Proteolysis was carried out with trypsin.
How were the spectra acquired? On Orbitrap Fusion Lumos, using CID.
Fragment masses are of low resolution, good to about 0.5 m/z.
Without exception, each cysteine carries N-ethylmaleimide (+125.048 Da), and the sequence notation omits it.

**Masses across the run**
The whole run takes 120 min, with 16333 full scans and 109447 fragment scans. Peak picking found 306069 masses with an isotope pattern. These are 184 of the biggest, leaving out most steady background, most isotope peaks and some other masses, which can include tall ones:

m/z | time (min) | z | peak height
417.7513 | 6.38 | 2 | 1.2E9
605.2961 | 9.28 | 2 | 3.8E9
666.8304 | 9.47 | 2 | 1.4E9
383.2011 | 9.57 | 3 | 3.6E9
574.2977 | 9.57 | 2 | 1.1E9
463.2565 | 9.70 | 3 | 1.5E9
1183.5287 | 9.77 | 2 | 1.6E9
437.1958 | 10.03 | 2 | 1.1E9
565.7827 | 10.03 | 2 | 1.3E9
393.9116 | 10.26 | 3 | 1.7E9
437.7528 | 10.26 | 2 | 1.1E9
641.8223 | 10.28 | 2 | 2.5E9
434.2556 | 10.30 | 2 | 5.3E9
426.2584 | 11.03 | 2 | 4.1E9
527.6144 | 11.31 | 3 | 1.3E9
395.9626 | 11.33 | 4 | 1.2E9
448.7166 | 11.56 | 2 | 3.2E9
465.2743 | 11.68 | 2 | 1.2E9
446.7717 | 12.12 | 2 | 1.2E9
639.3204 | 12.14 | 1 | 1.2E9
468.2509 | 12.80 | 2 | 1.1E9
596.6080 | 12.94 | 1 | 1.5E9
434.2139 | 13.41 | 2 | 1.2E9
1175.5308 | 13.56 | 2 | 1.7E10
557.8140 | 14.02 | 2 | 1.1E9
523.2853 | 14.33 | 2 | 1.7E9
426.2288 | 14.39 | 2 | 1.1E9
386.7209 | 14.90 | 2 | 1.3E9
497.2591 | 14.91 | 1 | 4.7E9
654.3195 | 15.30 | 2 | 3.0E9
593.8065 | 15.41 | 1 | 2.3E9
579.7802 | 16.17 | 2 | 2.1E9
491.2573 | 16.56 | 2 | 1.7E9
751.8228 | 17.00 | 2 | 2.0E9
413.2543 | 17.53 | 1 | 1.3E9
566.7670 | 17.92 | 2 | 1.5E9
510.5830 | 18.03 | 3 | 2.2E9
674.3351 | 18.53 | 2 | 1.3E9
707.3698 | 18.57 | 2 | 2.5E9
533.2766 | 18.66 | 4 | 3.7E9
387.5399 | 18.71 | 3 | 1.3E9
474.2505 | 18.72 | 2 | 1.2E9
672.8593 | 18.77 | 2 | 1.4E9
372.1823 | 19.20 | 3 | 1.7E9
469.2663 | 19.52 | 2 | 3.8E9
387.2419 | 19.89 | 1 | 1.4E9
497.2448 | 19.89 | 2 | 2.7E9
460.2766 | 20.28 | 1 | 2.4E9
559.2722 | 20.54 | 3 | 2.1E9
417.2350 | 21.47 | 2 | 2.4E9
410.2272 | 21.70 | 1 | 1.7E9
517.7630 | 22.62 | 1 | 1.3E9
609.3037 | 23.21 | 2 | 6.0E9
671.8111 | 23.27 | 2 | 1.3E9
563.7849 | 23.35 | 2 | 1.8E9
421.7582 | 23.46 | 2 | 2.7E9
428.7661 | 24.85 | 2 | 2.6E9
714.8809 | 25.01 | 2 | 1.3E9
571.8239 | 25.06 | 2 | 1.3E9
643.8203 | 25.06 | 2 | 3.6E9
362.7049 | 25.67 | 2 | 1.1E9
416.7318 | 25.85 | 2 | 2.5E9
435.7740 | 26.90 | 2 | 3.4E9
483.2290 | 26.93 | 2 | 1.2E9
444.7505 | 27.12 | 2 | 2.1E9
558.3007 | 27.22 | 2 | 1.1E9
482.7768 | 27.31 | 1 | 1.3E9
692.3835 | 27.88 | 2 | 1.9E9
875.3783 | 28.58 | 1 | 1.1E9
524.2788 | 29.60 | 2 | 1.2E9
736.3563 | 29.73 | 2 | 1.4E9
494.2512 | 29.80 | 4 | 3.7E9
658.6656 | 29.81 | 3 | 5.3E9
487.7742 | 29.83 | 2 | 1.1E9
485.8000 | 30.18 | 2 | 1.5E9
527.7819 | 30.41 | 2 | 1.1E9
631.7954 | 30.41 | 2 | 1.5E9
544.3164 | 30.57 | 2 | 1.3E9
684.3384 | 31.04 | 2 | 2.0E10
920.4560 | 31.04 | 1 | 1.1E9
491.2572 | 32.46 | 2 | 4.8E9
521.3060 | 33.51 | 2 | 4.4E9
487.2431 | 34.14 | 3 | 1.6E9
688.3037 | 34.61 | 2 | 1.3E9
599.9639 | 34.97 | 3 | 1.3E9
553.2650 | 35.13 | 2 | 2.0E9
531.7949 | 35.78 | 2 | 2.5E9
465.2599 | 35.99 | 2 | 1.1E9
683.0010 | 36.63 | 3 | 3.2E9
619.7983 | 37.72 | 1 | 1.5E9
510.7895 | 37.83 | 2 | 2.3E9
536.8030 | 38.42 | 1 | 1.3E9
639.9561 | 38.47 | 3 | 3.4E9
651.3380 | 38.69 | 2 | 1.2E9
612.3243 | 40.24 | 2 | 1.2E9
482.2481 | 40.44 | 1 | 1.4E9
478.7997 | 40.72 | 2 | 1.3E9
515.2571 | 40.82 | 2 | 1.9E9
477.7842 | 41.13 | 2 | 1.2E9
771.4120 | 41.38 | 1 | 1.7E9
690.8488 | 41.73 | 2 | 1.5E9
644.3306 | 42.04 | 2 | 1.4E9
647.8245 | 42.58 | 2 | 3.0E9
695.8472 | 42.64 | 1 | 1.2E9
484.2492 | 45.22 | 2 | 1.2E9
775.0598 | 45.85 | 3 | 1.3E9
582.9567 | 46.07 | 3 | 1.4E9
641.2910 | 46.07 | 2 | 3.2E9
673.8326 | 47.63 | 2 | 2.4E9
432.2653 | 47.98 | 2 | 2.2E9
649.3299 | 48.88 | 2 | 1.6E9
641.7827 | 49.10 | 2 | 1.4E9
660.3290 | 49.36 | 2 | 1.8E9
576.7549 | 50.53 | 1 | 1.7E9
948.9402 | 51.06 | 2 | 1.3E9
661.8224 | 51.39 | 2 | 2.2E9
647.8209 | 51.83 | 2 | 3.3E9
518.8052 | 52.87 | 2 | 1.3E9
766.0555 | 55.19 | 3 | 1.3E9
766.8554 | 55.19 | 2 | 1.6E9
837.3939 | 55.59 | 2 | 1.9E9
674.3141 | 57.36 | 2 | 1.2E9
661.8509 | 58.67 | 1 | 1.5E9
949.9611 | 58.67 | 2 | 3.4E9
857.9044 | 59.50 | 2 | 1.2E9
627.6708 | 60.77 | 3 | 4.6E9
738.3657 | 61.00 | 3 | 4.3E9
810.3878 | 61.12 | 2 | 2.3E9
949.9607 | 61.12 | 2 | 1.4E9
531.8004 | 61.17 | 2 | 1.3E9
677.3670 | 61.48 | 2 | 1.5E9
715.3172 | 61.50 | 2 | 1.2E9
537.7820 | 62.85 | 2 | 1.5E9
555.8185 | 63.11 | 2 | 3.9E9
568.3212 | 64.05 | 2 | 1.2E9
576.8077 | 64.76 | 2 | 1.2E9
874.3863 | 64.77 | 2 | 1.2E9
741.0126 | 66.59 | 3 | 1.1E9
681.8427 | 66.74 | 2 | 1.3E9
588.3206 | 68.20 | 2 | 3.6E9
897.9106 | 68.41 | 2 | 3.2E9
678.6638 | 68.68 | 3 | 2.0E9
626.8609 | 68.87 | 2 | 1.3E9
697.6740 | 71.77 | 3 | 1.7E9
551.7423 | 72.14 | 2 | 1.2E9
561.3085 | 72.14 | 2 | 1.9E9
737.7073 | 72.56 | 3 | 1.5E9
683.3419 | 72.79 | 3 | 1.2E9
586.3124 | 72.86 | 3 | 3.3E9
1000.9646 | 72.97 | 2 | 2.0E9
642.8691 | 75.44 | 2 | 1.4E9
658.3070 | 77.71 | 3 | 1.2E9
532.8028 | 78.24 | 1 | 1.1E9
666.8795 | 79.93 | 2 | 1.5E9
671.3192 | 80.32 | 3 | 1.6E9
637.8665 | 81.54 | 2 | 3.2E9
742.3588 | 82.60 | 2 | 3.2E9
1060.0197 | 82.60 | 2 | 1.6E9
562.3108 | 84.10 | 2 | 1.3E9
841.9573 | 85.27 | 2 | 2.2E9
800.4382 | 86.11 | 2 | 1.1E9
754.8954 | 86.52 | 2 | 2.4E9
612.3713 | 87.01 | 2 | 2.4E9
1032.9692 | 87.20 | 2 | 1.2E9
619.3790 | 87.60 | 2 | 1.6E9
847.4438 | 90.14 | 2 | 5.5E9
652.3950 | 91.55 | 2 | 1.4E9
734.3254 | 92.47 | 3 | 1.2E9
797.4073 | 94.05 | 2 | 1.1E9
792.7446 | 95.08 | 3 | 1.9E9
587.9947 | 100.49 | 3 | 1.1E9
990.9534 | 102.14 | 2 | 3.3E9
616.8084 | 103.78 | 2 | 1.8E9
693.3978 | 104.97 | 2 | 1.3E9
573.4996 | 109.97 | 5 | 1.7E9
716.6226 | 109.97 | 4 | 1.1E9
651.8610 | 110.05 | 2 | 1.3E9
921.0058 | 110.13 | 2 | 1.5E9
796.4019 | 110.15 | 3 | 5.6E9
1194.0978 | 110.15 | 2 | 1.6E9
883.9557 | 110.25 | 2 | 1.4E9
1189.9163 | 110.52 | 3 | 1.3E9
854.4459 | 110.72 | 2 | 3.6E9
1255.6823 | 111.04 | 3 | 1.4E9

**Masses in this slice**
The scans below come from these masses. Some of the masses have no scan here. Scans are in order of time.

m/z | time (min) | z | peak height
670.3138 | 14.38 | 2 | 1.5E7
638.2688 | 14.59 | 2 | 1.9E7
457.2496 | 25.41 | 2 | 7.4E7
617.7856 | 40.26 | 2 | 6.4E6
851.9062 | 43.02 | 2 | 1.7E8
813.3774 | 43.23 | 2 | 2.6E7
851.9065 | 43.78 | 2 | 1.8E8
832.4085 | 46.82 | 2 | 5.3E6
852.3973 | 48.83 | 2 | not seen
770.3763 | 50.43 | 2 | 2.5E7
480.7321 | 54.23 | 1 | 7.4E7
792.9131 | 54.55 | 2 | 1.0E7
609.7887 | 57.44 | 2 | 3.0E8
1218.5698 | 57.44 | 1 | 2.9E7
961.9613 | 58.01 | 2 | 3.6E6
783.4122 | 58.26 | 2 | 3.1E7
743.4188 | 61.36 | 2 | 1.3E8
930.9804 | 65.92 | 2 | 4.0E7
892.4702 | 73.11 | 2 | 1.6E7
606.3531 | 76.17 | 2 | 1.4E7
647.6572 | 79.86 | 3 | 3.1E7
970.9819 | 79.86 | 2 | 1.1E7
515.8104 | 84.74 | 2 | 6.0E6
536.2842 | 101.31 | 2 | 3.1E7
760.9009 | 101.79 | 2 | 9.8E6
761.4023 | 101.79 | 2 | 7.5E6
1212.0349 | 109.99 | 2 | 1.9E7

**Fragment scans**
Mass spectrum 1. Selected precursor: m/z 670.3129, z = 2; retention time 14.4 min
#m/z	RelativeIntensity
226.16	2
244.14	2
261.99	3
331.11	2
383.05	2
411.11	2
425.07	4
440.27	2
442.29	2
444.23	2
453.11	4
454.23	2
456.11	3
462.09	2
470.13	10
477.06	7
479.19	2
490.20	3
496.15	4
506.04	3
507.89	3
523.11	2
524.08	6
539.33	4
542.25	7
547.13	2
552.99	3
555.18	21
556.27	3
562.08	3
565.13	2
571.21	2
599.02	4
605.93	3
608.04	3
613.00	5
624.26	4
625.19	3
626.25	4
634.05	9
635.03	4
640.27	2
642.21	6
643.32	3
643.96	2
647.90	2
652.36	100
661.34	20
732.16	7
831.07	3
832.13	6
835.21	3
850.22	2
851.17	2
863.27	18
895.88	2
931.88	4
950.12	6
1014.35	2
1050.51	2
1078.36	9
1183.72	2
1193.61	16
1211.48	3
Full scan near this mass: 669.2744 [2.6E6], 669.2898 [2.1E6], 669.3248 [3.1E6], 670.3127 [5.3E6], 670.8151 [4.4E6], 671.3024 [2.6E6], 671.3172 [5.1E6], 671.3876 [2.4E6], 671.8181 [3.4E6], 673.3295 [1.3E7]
Peak labels: 244.14 = y2-H2O | 261.99 = y2 | 462.09 = a3 | 477.06 = y4 | 490.20 = b3 | 547.13 = b4 | 608.04 = y5 | 732.16 = b6 | 850.22 = y8 | 863.27 = b7 | 1078.36 = b9 | 1193.61 = b10
Peptide candidates: {"RFWGNAMSQDK": "very likely, 95%"}

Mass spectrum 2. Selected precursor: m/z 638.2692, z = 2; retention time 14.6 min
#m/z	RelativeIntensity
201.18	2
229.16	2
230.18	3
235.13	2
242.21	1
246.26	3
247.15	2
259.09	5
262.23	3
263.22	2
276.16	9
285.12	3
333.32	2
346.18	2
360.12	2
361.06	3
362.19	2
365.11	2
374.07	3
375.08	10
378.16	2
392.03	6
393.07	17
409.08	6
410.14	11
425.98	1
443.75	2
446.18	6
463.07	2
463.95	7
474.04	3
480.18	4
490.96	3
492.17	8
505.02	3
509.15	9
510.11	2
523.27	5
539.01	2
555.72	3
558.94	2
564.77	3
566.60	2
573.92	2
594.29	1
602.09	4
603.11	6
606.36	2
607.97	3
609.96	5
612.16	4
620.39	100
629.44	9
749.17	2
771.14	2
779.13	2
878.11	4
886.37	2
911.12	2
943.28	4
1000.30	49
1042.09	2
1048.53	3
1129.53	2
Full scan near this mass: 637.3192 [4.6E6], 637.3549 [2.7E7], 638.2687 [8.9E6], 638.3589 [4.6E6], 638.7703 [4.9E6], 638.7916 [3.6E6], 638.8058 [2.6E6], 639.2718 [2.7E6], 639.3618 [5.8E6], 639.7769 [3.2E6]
Peak labels: 259.09 = b2-NH3 | 276.16 = b2 | 365.11 = y3 | 480.18 = y4 | 505.02 = b5 | 564.77 = y10²⁺ | 629.44 = precursor-H2O²⁺ | 886.37 = y7 | 943.28 = y8 | 1000.30 = y9
Peptide candidates: {"FQGGDYQDMSK": "near certain, 99%"}

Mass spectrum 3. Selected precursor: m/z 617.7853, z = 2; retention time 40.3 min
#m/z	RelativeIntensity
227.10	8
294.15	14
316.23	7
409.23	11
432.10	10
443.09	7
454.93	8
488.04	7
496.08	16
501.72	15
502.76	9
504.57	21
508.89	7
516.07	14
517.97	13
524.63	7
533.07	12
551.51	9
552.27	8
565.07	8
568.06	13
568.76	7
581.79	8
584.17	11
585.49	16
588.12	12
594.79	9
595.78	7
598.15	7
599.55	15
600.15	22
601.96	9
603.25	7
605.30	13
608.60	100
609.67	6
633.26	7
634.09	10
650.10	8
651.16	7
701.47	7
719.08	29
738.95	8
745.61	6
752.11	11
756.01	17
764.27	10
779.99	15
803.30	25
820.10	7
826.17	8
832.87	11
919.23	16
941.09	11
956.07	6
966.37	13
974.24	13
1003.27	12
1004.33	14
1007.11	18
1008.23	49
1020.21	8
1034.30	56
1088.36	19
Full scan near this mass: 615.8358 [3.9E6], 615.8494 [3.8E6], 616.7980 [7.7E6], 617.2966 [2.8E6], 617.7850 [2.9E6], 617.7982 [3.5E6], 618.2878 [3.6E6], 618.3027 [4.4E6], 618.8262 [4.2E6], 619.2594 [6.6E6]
Peak labels: 294.15 = y2 | 496.08 = y4 | 598.15 = a5 | 608.60 = precursor-H2O²⁺ | 826.17 = b7 | 919.23 = y7 | 1034.30 = y8 | 1088.36 = b9
Peptide candidates: {"VTDYM[Oxidation]LSDFK": "near certain, 99%"}

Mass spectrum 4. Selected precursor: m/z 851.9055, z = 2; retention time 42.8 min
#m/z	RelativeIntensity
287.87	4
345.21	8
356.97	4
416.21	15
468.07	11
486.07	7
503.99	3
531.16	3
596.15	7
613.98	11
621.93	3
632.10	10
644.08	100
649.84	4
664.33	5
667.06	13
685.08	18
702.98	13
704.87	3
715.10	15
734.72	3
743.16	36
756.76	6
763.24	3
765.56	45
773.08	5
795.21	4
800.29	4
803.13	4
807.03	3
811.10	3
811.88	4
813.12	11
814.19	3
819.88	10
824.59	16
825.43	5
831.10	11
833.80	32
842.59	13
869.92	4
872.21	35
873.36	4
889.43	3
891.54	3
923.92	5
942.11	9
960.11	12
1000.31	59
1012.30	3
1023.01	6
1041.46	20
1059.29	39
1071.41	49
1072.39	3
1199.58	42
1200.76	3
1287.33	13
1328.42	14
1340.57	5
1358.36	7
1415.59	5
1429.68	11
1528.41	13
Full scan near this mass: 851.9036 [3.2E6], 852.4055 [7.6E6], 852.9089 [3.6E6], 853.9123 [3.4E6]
Peak labels: 287.87 = y2 | 345.21 = y3 | 356.97 = b4-H2O | 416.21 = y4 | 486.07 = b5-H2O | 503.99 = b5 | 613.98 = b6-H2O | 632.10 = b6 | 644.08 = y5 | 685.08 = b7-H2O | 702.98 = b7 | 715.10 = y12²⁺ | 743.16 = y6 | 765.56 = y13²⁺ | 803.13 = a8 | 813.12 = b8-H2O | 831.10 = b8 | 842.59 = precursor-H2O²⁺ | 872.21 = y7 | 873.36 = y7+i | 942.11 = b9-H2O | 960.11 = b9 | 1000.31 = y8 | 1041.46 = b10-H2O | 1059.29 = b10 | 1071.41 = y9 | 1072.39 = y9+i | 1199.58 = y10 | 1200.76 = y10+i | 1287.33 = b11 | 1328.42 = y11 | 1340.57 = b12-H2O | 1358.36 = b12 | 1415.59 = b13 | 1429.68 = y12 | 1528.41 = b14
Peptide candidates: {"TATTEQAQEVCAGIR": "near certain, 99%"}

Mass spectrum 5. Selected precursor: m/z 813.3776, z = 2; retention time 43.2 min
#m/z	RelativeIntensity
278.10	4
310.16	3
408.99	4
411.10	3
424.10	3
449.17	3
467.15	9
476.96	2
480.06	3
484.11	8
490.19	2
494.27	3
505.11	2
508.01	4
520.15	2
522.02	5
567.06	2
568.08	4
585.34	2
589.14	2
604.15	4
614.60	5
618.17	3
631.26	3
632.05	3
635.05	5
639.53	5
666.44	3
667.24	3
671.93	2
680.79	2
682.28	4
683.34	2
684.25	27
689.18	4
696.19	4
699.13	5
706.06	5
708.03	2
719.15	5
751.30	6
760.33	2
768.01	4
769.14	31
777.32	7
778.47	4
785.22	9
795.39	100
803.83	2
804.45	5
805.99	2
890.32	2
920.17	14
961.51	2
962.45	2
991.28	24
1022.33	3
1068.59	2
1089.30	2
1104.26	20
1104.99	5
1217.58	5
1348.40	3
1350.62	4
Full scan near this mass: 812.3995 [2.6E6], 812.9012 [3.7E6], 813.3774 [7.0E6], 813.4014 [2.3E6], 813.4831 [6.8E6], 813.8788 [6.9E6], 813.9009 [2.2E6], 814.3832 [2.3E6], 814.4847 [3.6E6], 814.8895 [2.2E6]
Peak labels: 278.10 = b2 | 408.99 = b3 | 490.19 = y4 | 505.11 = b4-NH3 | 522.02 = b4 | 604.15 = y5 | 618.17 = b5-NH3 | 635.05 = b5 | 689.18 = b6-NH3 | 706.06 = b6 | 719.15 = y6 | 890.32 = b8-NH3 | 920.17 = y8 | 991.28 = y9 | 1022.33 = b9 | 1104.26 = y10 | 1348.40 = y12
Peptide candidates: {"YNMILANSDNDVEK": "near certain, 99%"}

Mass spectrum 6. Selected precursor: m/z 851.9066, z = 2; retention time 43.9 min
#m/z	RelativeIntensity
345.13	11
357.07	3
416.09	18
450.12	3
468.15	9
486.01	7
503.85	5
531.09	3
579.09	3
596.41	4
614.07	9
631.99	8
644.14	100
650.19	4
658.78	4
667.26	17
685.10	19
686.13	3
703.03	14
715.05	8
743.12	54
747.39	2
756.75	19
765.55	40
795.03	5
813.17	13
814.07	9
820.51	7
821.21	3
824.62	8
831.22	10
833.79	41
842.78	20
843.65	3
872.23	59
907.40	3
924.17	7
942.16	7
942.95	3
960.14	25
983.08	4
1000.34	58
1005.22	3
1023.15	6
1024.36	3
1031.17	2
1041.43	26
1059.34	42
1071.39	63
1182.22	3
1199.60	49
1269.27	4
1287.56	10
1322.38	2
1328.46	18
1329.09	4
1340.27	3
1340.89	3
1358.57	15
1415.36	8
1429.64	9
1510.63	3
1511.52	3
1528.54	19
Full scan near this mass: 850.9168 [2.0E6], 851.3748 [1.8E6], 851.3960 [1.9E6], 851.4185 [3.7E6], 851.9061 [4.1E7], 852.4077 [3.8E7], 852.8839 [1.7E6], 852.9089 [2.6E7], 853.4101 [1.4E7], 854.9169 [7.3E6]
Same precursor as scan 4. Shared peaks include scan 4's y7, y8, y9, y10, y11, y12, y12²⁺ and y13²⁺.
Peak labels: 345.13 = y3 | 357.07 = b4-H2O | 416.09 = y4 | 486.01 = b5-H2O | 614.07 = b6-H2O | 631.99 = b6 | 644.14 = y5 | 685.10 = b7-H2O | 715.05 = y12²⁺ | 743.12 = y6 | 756.75 = y13-H2O²⁺ | 765.55 = y13²⁺ | 813.17 = b8-H2O | 831.22 = b8 | 842.78 = precursor-H2O²⁺ | 872.23 = y7 | 960.14 = b9 | 1000.34 = y8 | 1041.43 = b10-H2O | 1059.34 = b10 | 1071.39 = y9 | 1199.60 = y10 | 1287.56 = b11 | 1328.46 = y11 | 1358.57 = b12 | 1415.36 = b13 | 1429.64 = y12 | 1510.63 = b14-H2O | 1528.54 = b14
Peptide candidates: {"TATTEQAQEVCAGIR": "near certain, 99%"}

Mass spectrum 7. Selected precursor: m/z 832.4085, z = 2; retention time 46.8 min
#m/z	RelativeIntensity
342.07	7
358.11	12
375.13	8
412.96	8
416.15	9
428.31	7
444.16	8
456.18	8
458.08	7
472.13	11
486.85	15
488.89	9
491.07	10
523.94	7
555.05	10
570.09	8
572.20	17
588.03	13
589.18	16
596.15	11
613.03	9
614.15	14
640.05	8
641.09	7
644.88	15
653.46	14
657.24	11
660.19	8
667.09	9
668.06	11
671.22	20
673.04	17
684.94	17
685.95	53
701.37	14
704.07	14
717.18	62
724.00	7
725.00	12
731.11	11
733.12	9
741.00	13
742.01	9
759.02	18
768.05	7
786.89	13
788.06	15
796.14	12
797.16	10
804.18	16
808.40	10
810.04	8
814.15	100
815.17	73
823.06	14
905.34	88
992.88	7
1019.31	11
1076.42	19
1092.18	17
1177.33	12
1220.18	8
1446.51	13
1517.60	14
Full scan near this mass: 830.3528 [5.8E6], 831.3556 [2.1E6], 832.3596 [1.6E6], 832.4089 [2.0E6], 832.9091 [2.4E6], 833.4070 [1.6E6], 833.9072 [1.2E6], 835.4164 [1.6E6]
Peak labels: 444.16 = y4 | 486.85 = b3 | 572.20 = y5 | 588.03 = b4 | 589.18 = y11²⁺ | 644.88 = b5 or y12-H2O²⁺ | 667.09 = b11²⁺ | 671.22 = y6 | 731.11 = a6 | 741.00 = b6-H2O | 759.02 = b6 | 808.40 = y7 | 823.06 = precursor-H2O²⁺ | 905.34 = y8 | 1019.31 = y9 | 1076.42 = y10 | 1092.18 = b9 | 1177.33 = y11 | 1220.18 = b10 | 1446.51 = b12 | 1517.60 = b13
Peptide candidates: {"CEETGNPHVQLLAK": "near certain, 99%"}

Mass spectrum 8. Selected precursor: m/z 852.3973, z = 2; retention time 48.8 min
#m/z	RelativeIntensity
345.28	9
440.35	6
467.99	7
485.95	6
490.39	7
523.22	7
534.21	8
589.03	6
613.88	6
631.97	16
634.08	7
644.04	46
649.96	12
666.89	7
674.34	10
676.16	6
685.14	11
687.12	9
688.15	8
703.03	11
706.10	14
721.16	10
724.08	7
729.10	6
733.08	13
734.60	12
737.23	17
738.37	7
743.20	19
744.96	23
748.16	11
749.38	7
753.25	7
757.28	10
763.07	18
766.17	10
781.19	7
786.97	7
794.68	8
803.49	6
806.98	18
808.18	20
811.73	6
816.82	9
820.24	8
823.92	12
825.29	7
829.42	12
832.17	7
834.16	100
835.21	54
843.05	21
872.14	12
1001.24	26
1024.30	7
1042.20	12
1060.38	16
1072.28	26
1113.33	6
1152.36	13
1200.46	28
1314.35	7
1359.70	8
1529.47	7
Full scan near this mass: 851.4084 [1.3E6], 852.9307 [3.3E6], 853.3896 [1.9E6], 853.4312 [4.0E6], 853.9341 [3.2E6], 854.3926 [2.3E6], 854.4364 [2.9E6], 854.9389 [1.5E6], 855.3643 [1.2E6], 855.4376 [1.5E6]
Against scan 6, the neutral mass is about 0.98 Da heavier. The peaks in common include that scan's b6, y5, y6 and y7.
Peak labels: 485.95 = b5-H2O | 613.88 = b6-H2O | 631.97 = b6 | 644.04 = y5 | 685.14 = b7-H2O | 703.03 = b7 | 743.20 = y6 | 757.28 = y13-H2O²⁺ | 766.17 = y13²⁺ | 832.17 = b8 | 843.05 = precursor-H2O²⁺ | 872.14 = y7 | 1001.24 = y8 | 1042.20 = b10-H2O | 1060.38 = b10 | 1072.28 = y9 | 1200.46 = y10 | 1529.47 = b14
Peptide candidates: {"TATTEQAQ[Deamidated]EVCAGIR": "near certain, 99%"}

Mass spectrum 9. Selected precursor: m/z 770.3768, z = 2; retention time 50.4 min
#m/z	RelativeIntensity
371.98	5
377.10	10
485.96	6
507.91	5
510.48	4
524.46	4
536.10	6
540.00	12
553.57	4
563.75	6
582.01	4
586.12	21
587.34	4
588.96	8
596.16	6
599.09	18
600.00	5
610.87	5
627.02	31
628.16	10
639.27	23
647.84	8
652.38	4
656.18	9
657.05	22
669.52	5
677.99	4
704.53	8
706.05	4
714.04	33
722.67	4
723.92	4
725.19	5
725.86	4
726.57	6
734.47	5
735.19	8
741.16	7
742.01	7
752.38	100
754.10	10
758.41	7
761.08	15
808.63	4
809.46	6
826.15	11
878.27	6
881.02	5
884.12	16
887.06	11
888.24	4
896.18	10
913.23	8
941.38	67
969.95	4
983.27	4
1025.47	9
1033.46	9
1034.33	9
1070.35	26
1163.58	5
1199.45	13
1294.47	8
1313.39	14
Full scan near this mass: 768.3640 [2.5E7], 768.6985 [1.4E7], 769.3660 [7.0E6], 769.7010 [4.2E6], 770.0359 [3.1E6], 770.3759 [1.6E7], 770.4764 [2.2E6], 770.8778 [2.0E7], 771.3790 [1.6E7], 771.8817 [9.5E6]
Peak labels: 377.10 = y3 | 540.00 = y4 | 582.01 = b5-NH3 | 599.09 = b5 | 600.00 = b5+i | 627.02 = y5 | 639.27 = b6-NH3 | 656.18 = b6 | 657.05 = y12²⁺ | 714.04 = y6 | 754.10 = y7-NH3 | 761.08 = precursor-H2O²⁺ | 826.15 = b8 | 884.12 = y8 | 896.18 = b9-NH3 | 913.23 = b9 | 941.38 = y9 | 983.27 = b10-NH3 | 1070.35 = y10 | 1199.45 = y11 | 1294.47 = b12 | 1313.39 = y12
Peptide candidates: {"ILNEEGLGSSYMAR": "near certain, 99%"}

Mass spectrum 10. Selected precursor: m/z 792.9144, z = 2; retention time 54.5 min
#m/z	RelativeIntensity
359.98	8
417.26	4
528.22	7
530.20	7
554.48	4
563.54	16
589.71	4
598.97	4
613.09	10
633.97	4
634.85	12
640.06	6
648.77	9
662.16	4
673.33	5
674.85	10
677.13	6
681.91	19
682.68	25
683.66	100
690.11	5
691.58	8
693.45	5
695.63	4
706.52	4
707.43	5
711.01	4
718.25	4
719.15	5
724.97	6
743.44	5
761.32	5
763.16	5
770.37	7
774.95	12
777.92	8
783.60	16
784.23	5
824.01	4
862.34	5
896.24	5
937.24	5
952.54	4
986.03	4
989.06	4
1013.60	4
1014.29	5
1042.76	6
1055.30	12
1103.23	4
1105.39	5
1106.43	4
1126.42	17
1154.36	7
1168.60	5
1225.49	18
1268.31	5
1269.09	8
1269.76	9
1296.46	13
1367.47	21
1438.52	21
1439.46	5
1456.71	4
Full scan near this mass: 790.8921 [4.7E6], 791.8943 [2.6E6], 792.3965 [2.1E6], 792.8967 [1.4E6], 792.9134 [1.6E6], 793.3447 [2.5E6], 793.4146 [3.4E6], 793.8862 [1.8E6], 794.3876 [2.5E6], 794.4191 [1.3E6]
Peak labels: 359.98 = y4 | 563.54 = b9²⁺ | 613.09 = b10²⁺ | 648.77 = b11²⁺ | 677.13 = b5 | 783.60 = precursor-H2O²⁺ | 1055.30 = b8 or y10 | 1126.42 = b9 | 1168.60 = y11 | 1225.49 = b10 | 1296.46 = b11 | 1367.47 = b12 | 1438.52 = b13 | 1439.46 = b13+i
Peptide candidates: {"RMELFSQYAVAAAK": "near certain, 99%"}

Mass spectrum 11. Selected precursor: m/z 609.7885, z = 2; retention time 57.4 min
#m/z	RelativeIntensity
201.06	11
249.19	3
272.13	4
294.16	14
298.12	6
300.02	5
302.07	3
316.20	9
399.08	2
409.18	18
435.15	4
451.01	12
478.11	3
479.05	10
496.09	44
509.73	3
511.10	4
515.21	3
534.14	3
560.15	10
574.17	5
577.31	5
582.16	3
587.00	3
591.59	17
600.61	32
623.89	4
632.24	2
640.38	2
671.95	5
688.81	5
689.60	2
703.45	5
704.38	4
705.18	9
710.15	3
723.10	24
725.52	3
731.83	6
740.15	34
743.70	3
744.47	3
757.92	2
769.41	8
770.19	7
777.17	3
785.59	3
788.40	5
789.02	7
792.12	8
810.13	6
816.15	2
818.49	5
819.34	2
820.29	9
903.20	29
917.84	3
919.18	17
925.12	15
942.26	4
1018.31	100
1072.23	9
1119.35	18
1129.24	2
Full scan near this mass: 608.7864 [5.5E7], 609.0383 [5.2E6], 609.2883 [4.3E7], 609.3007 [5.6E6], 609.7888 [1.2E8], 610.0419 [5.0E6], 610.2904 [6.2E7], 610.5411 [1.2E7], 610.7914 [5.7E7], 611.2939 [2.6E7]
Relative to scan 3, the neutral mass is about 15.99 Da lighter. Recurring here: scan 3's y2 and y4. Shifted by that mass: that scan's b7 to 810.13, b9 to 1072.23, y7 to 903.20, y8 to 1018.31.
Peak labels: 201.06 = b2 | 294.16 = y2 | 298.12 = b3-H2O | 316.20 = b3 | 409.18 = y3 | 451.01 = a4 | 478.11 = y4-H2O | 479.05 = b4 | 496.09 = y4 | 509.73 = y8²⁺ | 560.15 = y9²⁺ | 582.16 = a5 | 600.61 = precursor-H2O²⁺ | 705.18 = b6-H2O | 723.10 = b6 | 740.15 = y6 | 792.12 = b7-H2O | 810.13 = b7 | 903.20 = y7 | 925.12 = b8 | 1018.31 = y8 | 1072.23 = b9 | 1119.35 = y9
Peptide candidates: {"VTDYMLSDFK": "near certain, 99%"}

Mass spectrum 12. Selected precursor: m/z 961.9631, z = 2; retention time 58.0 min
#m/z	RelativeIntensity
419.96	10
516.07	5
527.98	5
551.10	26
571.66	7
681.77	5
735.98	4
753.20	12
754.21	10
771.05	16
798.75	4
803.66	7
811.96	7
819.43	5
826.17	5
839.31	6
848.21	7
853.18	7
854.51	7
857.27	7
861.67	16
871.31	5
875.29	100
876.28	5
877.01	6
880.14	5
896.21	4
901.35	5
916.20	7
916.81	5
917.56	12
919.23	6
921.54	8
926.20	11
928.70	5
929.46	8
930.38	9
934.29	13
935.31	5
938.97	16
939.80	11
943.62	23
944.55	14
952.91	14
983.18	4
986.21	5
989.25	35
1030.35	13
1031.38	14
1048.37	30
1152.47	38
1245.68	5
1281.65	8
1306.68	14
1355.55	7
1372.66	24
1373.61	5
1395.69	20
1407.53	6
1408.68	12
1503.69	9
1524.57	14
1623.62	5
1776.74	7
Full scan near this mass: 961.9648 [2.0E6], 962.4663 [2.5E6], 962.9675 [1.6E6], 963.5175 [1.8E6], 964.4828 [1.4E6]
Peak labels: 419.96 = y4 | 527.98 = b5 | 551.10 = y5 | 753.20 = b7-H2O | 771.05 = b7 | 857.27 = y8-H2O | 861.67 = y15²⁺ | 875.29 = y8 | 876.28 = y8+i | 916.20 = b8-H2O | 934.29 = b8 | 935.31 = b8+i | 952.91 = precursor-H2O²⁺ | 989.25 = y9 | 1030.35 = b9-H2O | 1031.38 = b9-NH3 | 1048.37 = b9 | 1152.47 = y10 | 1281.65 = y11 | 1355.55 = b12-NH3 | 1372.66 = b12 | 1373.61 = b12+i | 1395.69 = y12 | 1503.69 = b13 | 1524.57 = y13 | 1623.62 = y14 | 1776.74 = b16
Peptide candidates: {"TVVVENEYNPNIMDASK": "near certain, 99%"}

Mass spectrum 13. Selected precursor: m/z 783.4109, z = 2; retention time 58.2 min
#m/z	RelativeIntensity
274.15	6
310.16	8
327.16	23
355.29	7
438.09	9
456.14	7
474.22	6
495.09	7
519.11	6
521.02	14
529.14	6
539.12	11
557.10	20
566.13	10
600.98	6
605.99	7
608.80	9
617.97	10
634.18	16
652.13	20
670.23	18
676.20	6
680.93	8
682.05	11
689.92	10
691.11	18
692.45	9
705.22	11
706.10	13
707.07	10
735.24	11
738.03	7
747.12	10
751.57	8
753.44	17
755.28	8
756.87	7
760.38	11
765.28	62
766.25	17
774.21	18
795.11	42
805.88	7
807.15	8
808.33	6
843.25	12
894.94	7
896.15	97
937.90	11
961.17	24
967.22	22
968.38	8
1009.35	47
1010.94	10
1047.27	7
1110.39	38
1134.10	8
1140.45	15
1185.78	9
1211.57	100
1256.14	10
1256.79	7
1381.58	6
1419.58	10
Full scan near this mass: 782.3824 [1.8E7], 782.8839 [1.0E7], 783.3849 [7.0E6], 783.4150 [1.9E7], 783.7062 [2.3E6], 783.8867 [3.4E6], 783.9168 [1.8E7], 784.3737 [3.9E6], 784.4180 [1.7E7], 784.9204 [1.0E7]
Peak labels: 310.16 = y2 | 327.16 = a4 | 355.29 = b4 | 438.09 = b5-H2O | 456.14 = b5 | 495.09 = y4 | 529.14 = a6 | 539.12 = b6-H2O | 557.10 = b6 | 566.13 = y5 | 605.99 = y11²⁺ | 652.13 = b7-H2O | 670.23 = b7 | 680.93 = y6 | 691.11 = y13²⁺ | 774.21 = precursor-H2O²⁺ | 795.11 = y7 | 896.15 = y8 | 1009.35 = y9 | 1110.39 = y10 | 1211.57 = y11 | 1381.58 = y13 | 1419.58 = b14
Peptide candidates: {"IAGITTLTNDANAYK": "near certain, 99%"}

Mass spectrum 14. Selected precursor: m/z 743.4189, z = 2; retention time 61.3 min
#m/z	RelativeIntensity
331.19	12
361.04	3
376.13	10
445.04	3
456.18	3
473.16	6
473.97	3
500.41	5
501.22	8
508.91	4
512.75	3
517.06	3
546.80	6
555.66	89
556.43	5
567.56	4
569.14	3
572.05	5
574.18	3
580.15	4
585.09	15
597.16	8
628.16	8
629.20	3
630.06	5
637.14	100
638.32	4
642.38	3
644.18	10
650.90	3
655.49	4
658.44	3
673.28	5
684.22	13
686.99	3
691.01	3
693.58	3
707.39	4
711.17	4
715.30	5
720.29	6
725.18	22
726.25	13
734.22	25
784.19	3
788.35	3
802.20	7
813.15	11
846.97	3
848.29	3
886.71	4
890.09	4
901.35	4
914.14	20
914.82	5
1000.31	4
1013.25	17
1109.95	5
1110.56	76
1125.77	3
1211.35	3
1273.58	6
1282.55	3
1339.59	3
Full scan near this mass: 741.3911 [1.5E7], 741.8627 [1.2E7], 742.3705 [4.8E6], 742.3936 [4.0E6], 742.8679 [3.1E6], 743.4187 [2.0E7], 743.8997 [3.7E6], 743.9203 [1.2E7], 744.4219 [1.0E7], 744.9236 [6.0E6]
Peak labels: 376.13 = b3 | 445.04 = a4 | 473.16 = b4 | 555.66 = y12²⁺ | 572.05 = b5 | 585.09 = y7 | 637.14 = y13²⁺ | 673.28 = b6 | 684.22 = y8 | 734.22 = precursor-H2O²⁺ | 784.19 = b7-H2O | 802.20 = b7 | 813.15 = y9 | 901.35 = b8 | 914.14 = y10 | 1013.25 = y11 | 1110.56 = y12 | 1211.35 = b12 | 1273.58 = y13 | 1282.55 = b13 | 1339.59 = b14
Peptide candidates: {"VLYPVTEVPAAAAGK": "near certain, 99%"}

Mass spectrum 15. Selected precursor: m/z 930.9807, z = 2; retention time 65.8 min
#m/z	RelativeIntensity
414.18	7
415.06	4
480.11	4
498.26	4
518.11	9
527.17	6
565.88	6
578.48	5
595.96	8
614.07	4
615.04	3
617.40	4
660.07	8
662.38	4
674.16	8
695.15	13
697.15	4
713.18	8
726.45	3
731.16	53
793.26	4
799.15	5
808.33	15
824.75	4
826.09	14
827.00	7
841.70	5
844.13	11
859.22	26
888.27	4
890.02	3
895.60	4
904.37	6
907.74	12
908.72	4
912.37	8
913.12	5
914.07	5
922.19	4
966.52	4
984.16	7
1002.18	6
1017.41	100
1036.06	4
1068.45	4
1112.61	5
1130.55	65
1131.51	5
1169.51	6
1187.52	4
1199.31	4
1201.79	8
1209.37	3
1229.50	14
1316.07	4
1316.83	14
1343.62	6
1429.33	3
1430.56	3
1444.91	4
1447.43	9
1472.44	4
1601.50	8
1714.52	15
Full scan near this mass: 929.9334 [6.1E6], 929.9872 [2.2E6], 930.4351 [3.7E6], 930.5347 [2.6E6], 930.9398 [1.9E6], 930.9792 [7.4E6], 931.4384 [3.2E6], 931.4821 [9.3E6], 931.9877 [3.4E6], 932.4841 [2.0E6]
Peak labels: 518.11 = y4 | 527.17 = b5-H2O | 614.07 = b6-H2O | 674.16 = y6 | 713.18 = b7-H2O or y7-H2O | 731.16 = y7 or b7 | 826.09 = b8-H2O | 827.00 = b8-H2O+i | 844.13 = b8 | 859.22 = y8 | 912.37 = y9-H2O | 1002.18 = b10 | 1017.41 = y10 | 1130.55 = y11 | 1131.51 = y11+i | 1169.51 = b12-H2O | 1187.52 = b12 | 1229.50 = y12 | 1343.62 = b14 | 1472.44 = b15 | 1601.50 = b16 | 1714.52 = b17
Peptide candidates: {"ESISQSVISAQGGVEELK": "near certain, 99%"}

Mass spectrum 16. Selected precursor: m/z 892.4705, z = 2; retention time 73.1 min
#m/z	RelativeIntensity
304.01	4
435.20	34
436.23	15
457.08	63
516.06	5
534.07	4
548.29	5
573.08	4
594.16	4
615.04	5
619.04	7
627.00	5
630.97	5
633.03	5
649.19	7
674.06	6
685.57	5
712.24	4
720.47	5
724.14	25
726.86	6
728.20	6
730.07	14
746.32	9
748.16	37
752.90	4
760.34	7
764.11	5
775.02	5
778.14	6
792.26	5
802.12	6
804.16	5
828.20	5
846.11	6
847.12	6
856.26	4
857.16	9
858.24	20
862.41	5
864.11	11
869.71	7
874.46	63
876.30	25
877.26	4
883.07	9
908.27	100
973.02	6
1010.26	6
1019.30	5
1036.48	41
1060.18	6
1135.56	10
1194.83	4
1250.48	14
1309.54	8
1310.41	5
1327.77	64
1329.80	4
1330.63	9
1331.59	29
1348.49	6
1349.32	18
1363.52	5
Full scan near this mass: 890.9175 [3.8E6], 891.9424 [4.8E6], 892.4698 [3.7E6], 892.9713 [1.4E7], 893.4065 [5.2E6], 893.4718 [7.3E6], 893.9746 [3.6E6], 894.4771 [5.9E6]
Peak labels: 304.01 = b3-H2O | 457.08 = y4 | 516.06 = b5-H2O | 534.07 = b5 | 649.19 = b6 | 724.14 = y7 | 730.07 = b7-H2O | 748.16 = b7 | 858.24 = b8-H2O | 864.11 = y16²⁺ | 876.30 = b8 | 877.26 = b8+i | 883.07 = precursor-H2O²⁺ | 908.27 = y9 | 1019.30 = y10-NH3 | 1036.48 = y10 | 1135.56 = y11 | 1250.48 = y12 | 1309.54 = b13-H2O | 1327.77 = b13 | 1363.52 = y13
Peptide candidates: {"GYTVLDVQPSPGIPNAR": "near certain, 99%"}

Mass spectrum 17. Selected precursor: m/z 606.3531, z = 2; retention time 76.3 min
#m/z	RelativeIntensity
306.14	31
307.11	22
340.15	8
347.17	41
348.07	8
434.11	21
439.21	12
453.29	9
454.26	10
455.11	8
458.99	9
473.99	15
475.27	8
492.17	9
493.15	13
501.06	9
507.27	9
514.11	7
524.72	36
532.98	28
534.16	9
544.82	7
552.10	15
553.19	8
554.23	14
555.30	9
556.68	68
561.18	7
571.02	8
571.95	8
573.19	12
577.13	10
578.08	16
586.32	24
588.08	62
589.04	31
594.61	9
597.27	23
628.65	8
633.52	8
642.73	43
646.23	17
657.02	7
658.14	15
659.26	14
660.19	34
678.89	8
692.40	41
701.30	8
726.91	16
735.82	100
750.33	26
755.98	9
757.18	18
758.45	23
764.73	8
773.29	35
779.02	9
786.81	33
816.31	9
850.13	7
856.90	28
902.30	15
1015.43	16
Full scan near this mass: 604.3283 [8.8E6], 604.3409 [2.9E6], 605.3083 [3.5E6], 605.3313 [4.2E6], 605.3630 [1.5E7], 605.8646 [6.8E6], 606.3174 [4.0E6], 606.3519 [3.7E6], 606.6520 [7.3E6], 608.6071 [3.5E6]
Peak labels: 439.21 = b4 | 473.99 = y4 | 552.10 = b5 | 556.68 = y10²⁺ | 573.19 = y5 | 597.27 = precursor-H2O²⁺ | 660.19 = y6 | 773.29 = y7 | 902.30 = y8 | 1015.43 = y9
Peptide candidates: {"VPLEISVEIGR": "near certain, 99%"}

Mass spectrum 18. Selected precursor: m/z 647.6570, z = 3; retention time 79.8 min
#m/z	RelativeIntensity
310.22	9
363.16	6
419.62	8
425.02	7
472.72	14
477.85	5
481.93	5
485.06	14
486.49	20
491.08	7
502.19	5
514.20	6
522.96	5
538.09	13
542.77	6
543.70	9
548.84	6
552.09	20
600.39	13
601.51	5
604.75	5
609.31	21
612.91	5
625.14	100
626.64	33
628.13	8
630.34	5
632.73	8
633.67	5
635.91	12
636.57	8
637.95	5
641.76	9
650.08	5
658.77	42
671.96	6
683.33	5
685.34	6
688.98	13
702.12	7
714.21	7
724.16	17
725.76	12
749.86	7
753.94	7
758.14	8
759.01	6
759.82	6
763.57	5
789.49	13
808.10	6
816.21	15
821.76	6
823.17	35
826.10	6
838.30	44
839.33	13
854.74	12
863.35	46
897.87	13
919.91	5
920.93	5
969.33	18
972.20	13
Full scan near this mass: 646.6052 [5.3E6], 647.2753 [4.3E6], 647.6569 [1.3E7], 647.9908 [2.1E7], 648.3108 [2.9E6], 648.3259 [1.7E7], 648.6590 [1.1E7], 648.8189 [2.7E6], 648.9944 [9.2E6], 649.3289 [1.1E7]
Peak labels: 419.62 = y7²⁺ | 425.02 = y3 | 485.06 = y8²⁺ | 486.49 = b8²⁺ | 491.08 = b4 | 538.09 = y4 | 552.09 = b9²⁺ | 609.31 = b10²⁺ | 625.14 = y5 | 626.64 = y10²⁺ | 641.76 = precursor-H2O³⁺ | 658.77 = b11²⁺ | 702.12 = b12²⁺ | 724.16 = y6 | 725.76 = y12²⁺ | 816.21 = b14²⁺ | 838.30 = y7 | 839.33 = y7+i | 863.35 = y14²⁺ | 897.87 = b15²⁺ | 969.33 = y8 | 972.20 = b8
Peptide candidates: {"TNFKPTPWMNVSLDYK": "near certain, 99%"}

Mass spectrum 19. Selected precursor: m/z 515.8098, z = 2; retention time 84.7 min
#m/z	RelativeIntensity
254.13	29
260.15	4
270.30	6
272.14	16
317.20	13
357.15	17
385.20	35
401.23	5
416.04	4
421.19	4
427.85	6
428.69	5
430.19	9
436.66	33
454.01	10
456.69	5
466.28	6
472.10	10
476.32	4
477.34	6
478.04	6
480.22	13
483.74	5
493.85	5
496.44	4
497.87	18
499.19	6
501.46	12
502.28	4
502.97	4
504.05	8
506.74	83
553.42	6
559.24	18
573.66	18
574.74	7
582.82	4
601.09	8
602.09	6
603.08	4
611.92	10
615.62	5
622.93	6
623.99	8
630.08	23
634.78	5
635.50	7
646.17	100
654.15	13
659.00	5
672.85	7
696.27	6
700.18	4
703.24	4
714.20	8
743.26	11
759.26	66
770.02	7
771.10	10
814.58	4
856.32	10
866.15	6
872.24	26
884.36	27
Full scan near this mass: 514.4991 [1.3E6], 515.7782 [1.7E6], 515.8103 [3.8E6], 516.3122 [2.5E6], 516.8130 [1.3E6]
Peak labels: 254.13 = b3-H2O | 260.15 = y2 | 272.14 = b3 | 317.20 = y3 | 357.15 = a4 | 385.20 = b4 | 430.19 = y4 | 436.66 = y8²⁺ | 454.01 = b5-H2O | 472.10 = b5 | 480.22 = y9²⁺ | 506.74 = precursor-H2O²⁺ | 559.24 = y5 | 601.09 = b6 | 646.17 = y6 | 696.27 = b7-H2O | 714.20 = b7 | 743.26 = a8 | 759.26 = y7 | 771.10 = b8 | 872.24 = y8 | 884.36 = b9
Peptide candidates: {"ASLLSELGIK": "near certain, 99%"}

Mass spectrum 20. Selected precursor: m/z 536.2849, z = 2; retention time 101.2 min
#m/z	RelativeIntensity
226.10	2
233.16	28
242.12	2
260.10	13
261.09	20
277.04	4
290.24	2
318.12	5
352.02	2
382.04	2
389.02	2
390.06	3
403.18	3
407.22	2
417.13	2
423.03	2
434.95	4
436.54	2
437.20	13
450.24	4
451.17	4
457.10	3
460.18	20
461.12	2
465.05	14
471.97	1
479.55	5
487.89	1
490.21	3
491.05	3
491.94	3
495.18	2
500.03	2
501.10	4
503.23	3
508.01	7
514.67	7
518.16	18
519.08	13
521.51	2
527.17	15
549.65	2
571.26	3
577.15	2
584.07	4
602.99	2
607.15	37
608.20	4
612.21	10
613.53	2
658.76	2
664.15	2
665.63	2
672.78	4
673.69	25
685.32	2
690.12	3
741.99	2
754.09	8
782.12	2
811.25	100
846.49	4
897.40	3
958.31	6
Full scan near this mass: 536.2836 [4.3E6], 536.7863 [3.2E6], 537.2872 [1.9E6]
Peak labels: 233.16 = a2 | 261.09 = b2 | 318.12 = b3 | 403.18 = y3 | 437.20 = a4 | 460.18 = y4 | 461.12 = y4+i | 465.05 = b4 | 479.55 = y8²⁺ | 527.17 = precursor-H2O²⁺ | 607.15 = y5 | 608.20 = y5+i | 612.21 = b5 | 811.25 = y7 | 897.40 = b8 | 958.31 = y8
Peptide candidates: {"LFGFFGLDR": "near certain, 99%"}

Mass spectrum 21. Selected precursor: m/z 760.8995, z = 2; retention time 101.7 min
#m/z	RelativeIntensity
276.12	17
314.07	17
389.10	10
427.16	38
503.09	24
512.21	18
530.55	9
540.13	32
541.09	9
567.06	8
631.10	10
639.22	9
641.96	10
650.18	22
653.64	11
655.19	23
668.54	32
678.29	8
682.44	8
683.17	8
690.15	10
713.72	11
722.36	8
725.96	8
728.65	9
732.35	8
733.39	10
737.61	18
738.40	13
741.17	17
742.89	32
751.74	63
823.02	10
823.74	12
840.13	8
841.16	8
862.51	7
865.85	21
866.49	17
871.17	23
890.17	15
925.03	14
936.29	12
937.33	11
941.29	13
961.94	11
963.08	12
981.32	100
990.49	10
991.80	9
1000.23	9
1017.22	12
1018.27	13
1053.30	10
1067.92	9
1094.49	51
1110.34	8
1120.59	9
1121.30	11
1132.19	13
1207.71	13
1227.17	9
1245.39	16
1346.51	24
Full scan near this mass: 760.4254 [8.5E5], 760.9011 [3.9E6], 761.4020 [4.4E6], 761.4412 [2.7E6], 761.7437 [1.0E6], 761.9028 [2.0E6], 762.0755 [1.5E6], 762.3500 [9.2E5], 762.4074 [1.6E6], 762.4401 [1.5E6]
Peak labels: 276.12 = y2 | 314.07 = b3 | 389.10 = y3 | 427.16 = b4 | 503.09 = y4 | 512.21 = a5 | 540.13 = b5 | 541.09 = b5+i | 650.18 = y5 | 655.19 = b6 | 668.54 = y11²⁺ | 751.74 = precursor-H2O²⁺ | 866.49 = y7 | 871.17 = b8 | 981.32 = y8 | 1000.23 = b9-H2O | 1018.27 = b9 | 1094.49 = y9 | 1207.71 = y10 | 1245.39 = b11 | 1346.51 = b12
Peptide candidates: {"AIEILDDTFNLTR": "near certain, 99%"}

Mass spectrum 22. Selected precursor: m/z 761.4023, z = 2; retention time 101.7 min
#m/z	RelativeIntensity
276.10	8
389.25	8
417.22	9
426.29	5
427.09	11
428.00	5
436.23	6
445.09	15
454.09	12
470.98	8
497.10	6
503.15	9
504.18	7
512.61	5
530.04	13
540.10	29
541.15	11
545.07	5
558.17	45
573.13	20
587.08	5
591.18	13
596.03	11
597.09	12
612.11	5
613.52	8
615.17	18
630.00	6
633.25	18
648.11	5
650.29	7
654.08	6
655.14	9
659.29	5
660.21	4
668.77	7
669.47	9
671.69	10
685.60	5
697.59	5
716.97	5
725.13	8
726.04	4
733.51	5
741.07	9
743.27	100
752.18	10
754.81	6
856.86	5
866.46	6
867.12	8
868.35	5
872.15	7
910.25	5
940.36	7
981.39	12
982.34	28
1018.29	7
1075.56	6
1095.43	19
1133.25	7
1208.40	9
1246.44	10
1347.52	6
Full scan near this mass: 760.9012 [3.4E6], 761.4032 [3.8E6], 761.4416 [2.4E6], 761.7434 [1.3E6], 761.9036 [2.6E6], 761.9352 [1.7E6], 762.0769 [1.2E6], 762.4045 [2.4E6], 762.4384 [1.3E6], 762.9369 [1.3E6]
Peak labels: 276.10 = y2 | 389.25 = y3 | 427.09 = b4 | 503.15 = y4 | 540.10 = b5 | 541.15 = b5+i | 633.25 = y5-NH3 | 650.29 = y5 | 655.14 = b6 | 668.77 = y11²⁺ | 725.13 = y12²⁺ | 866.46 = y7 | 981.39 = y8 | 1018.29 = b9
Peptide candidates: {"AIEILDDTFNLTR picked at isotope +1": "near certain, 98%"}

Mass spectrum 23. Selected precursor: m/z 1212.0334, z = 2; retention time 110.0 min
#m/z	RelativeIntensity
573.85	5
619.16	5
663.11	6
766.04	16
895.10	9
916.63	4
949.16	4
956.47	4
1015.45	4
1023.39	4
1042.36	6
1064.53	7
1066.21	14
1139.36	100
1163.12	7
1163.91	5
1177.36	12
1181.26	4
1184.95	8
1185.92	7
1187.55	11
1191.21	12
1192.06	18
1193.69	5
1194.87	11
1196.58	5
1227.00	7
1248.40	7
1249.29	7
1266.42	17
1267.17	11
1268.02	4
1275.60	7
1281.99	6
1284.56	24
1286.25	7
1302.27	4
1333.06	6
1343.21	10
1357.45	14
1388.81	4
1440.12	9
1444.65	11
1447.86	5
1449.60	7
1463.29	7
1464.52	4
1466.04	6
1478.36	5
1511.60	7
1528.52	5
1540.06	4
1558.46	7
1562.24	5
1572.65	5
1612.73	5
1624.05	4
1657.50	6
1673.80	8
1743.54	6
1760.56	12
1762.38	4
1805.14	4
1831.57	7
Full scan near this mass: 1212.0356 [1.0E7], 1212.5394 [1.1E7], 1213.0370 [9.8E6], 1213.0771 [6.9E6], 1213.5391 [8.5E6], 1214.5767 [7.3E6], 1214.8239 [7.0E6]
Peak labels: 619.16 = y5 | 663.11 = b6 | 766.04 = y6 | 895.10 = y7 | 1023.39 = y18²⁺ | 1042.36 = y8 | 1066.21 = b10 | 1139.36 = y9 | 1266.42 = b12-H2O | 1284.56 = b12 | 1357.45 = y11 | 1444.65 = y12 | 1511.60 = b14-NH3 | 1528.52 = b14 | 1558.46 = y13 | 1657.50 = b15 | 1743.54 = y15-NH3 | 1760.56 = y15 | 1831.57 = y16
Peptide candidates: {"DVYTIASDNSFAPFEFQNDDK": "near certain, 99%"}

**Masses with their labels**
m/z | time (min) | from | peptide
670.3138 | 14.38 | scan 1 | RFWGNAMSQDK
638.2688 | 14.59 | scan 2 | FQGGDYQDMSK
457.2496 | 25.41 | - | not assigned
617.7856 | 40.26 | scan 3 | VTDYM[Oxidation]LSDFK
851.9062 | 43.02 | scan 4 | TATTEQAQEVCAGIR
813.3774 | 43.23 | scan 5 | YNMILANSDNDVEK
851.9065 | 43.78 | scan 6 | TATTEQAQEVCAGIR
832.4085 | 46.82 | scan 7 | CEETGNPHVQLLAK
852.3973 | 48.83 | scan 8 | TATTEQAQ[Deamidated]EVCAGIR
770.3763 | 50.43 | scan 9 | ILNEEGLGSSYMAR
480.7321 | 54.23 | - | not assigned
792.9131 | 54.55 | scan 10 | RMELFSQYAVAAAK
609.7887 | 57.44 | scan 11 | VTDYMLSDFK
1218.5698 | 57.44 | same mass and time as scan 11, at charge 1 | VTDYMLSDFK
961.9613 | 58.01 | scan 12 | TVVVENEYNPNIMDASK
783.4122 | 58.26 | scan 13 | IAGITTLTNDANAYK
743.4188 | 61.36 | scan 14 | VLYPVTEVPAAAAGK
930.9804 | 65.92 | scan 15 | ESISQSVISAQGGVEELK
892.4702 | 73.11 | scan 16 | GYTVLDVQPSPGIPNAR
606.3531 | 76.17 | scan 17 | VPLEISVEIGR
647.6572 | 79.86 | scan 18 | TNFKPTPWMNVSLDYK
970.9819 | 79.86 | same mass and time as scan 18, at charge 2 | TNFKPTPWMNVSLDYK
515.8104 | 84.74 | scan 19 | ASLLSELGIK
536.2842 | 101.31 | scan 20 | LFGFFGLDR
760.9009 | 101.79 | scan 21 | AIEILDDTFNLTR
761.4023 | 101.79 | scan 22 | AIEILDDTFNLTR picked at isotope +1
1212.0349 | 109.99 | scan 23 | DVYTIASDNSFAPFEFQNDDK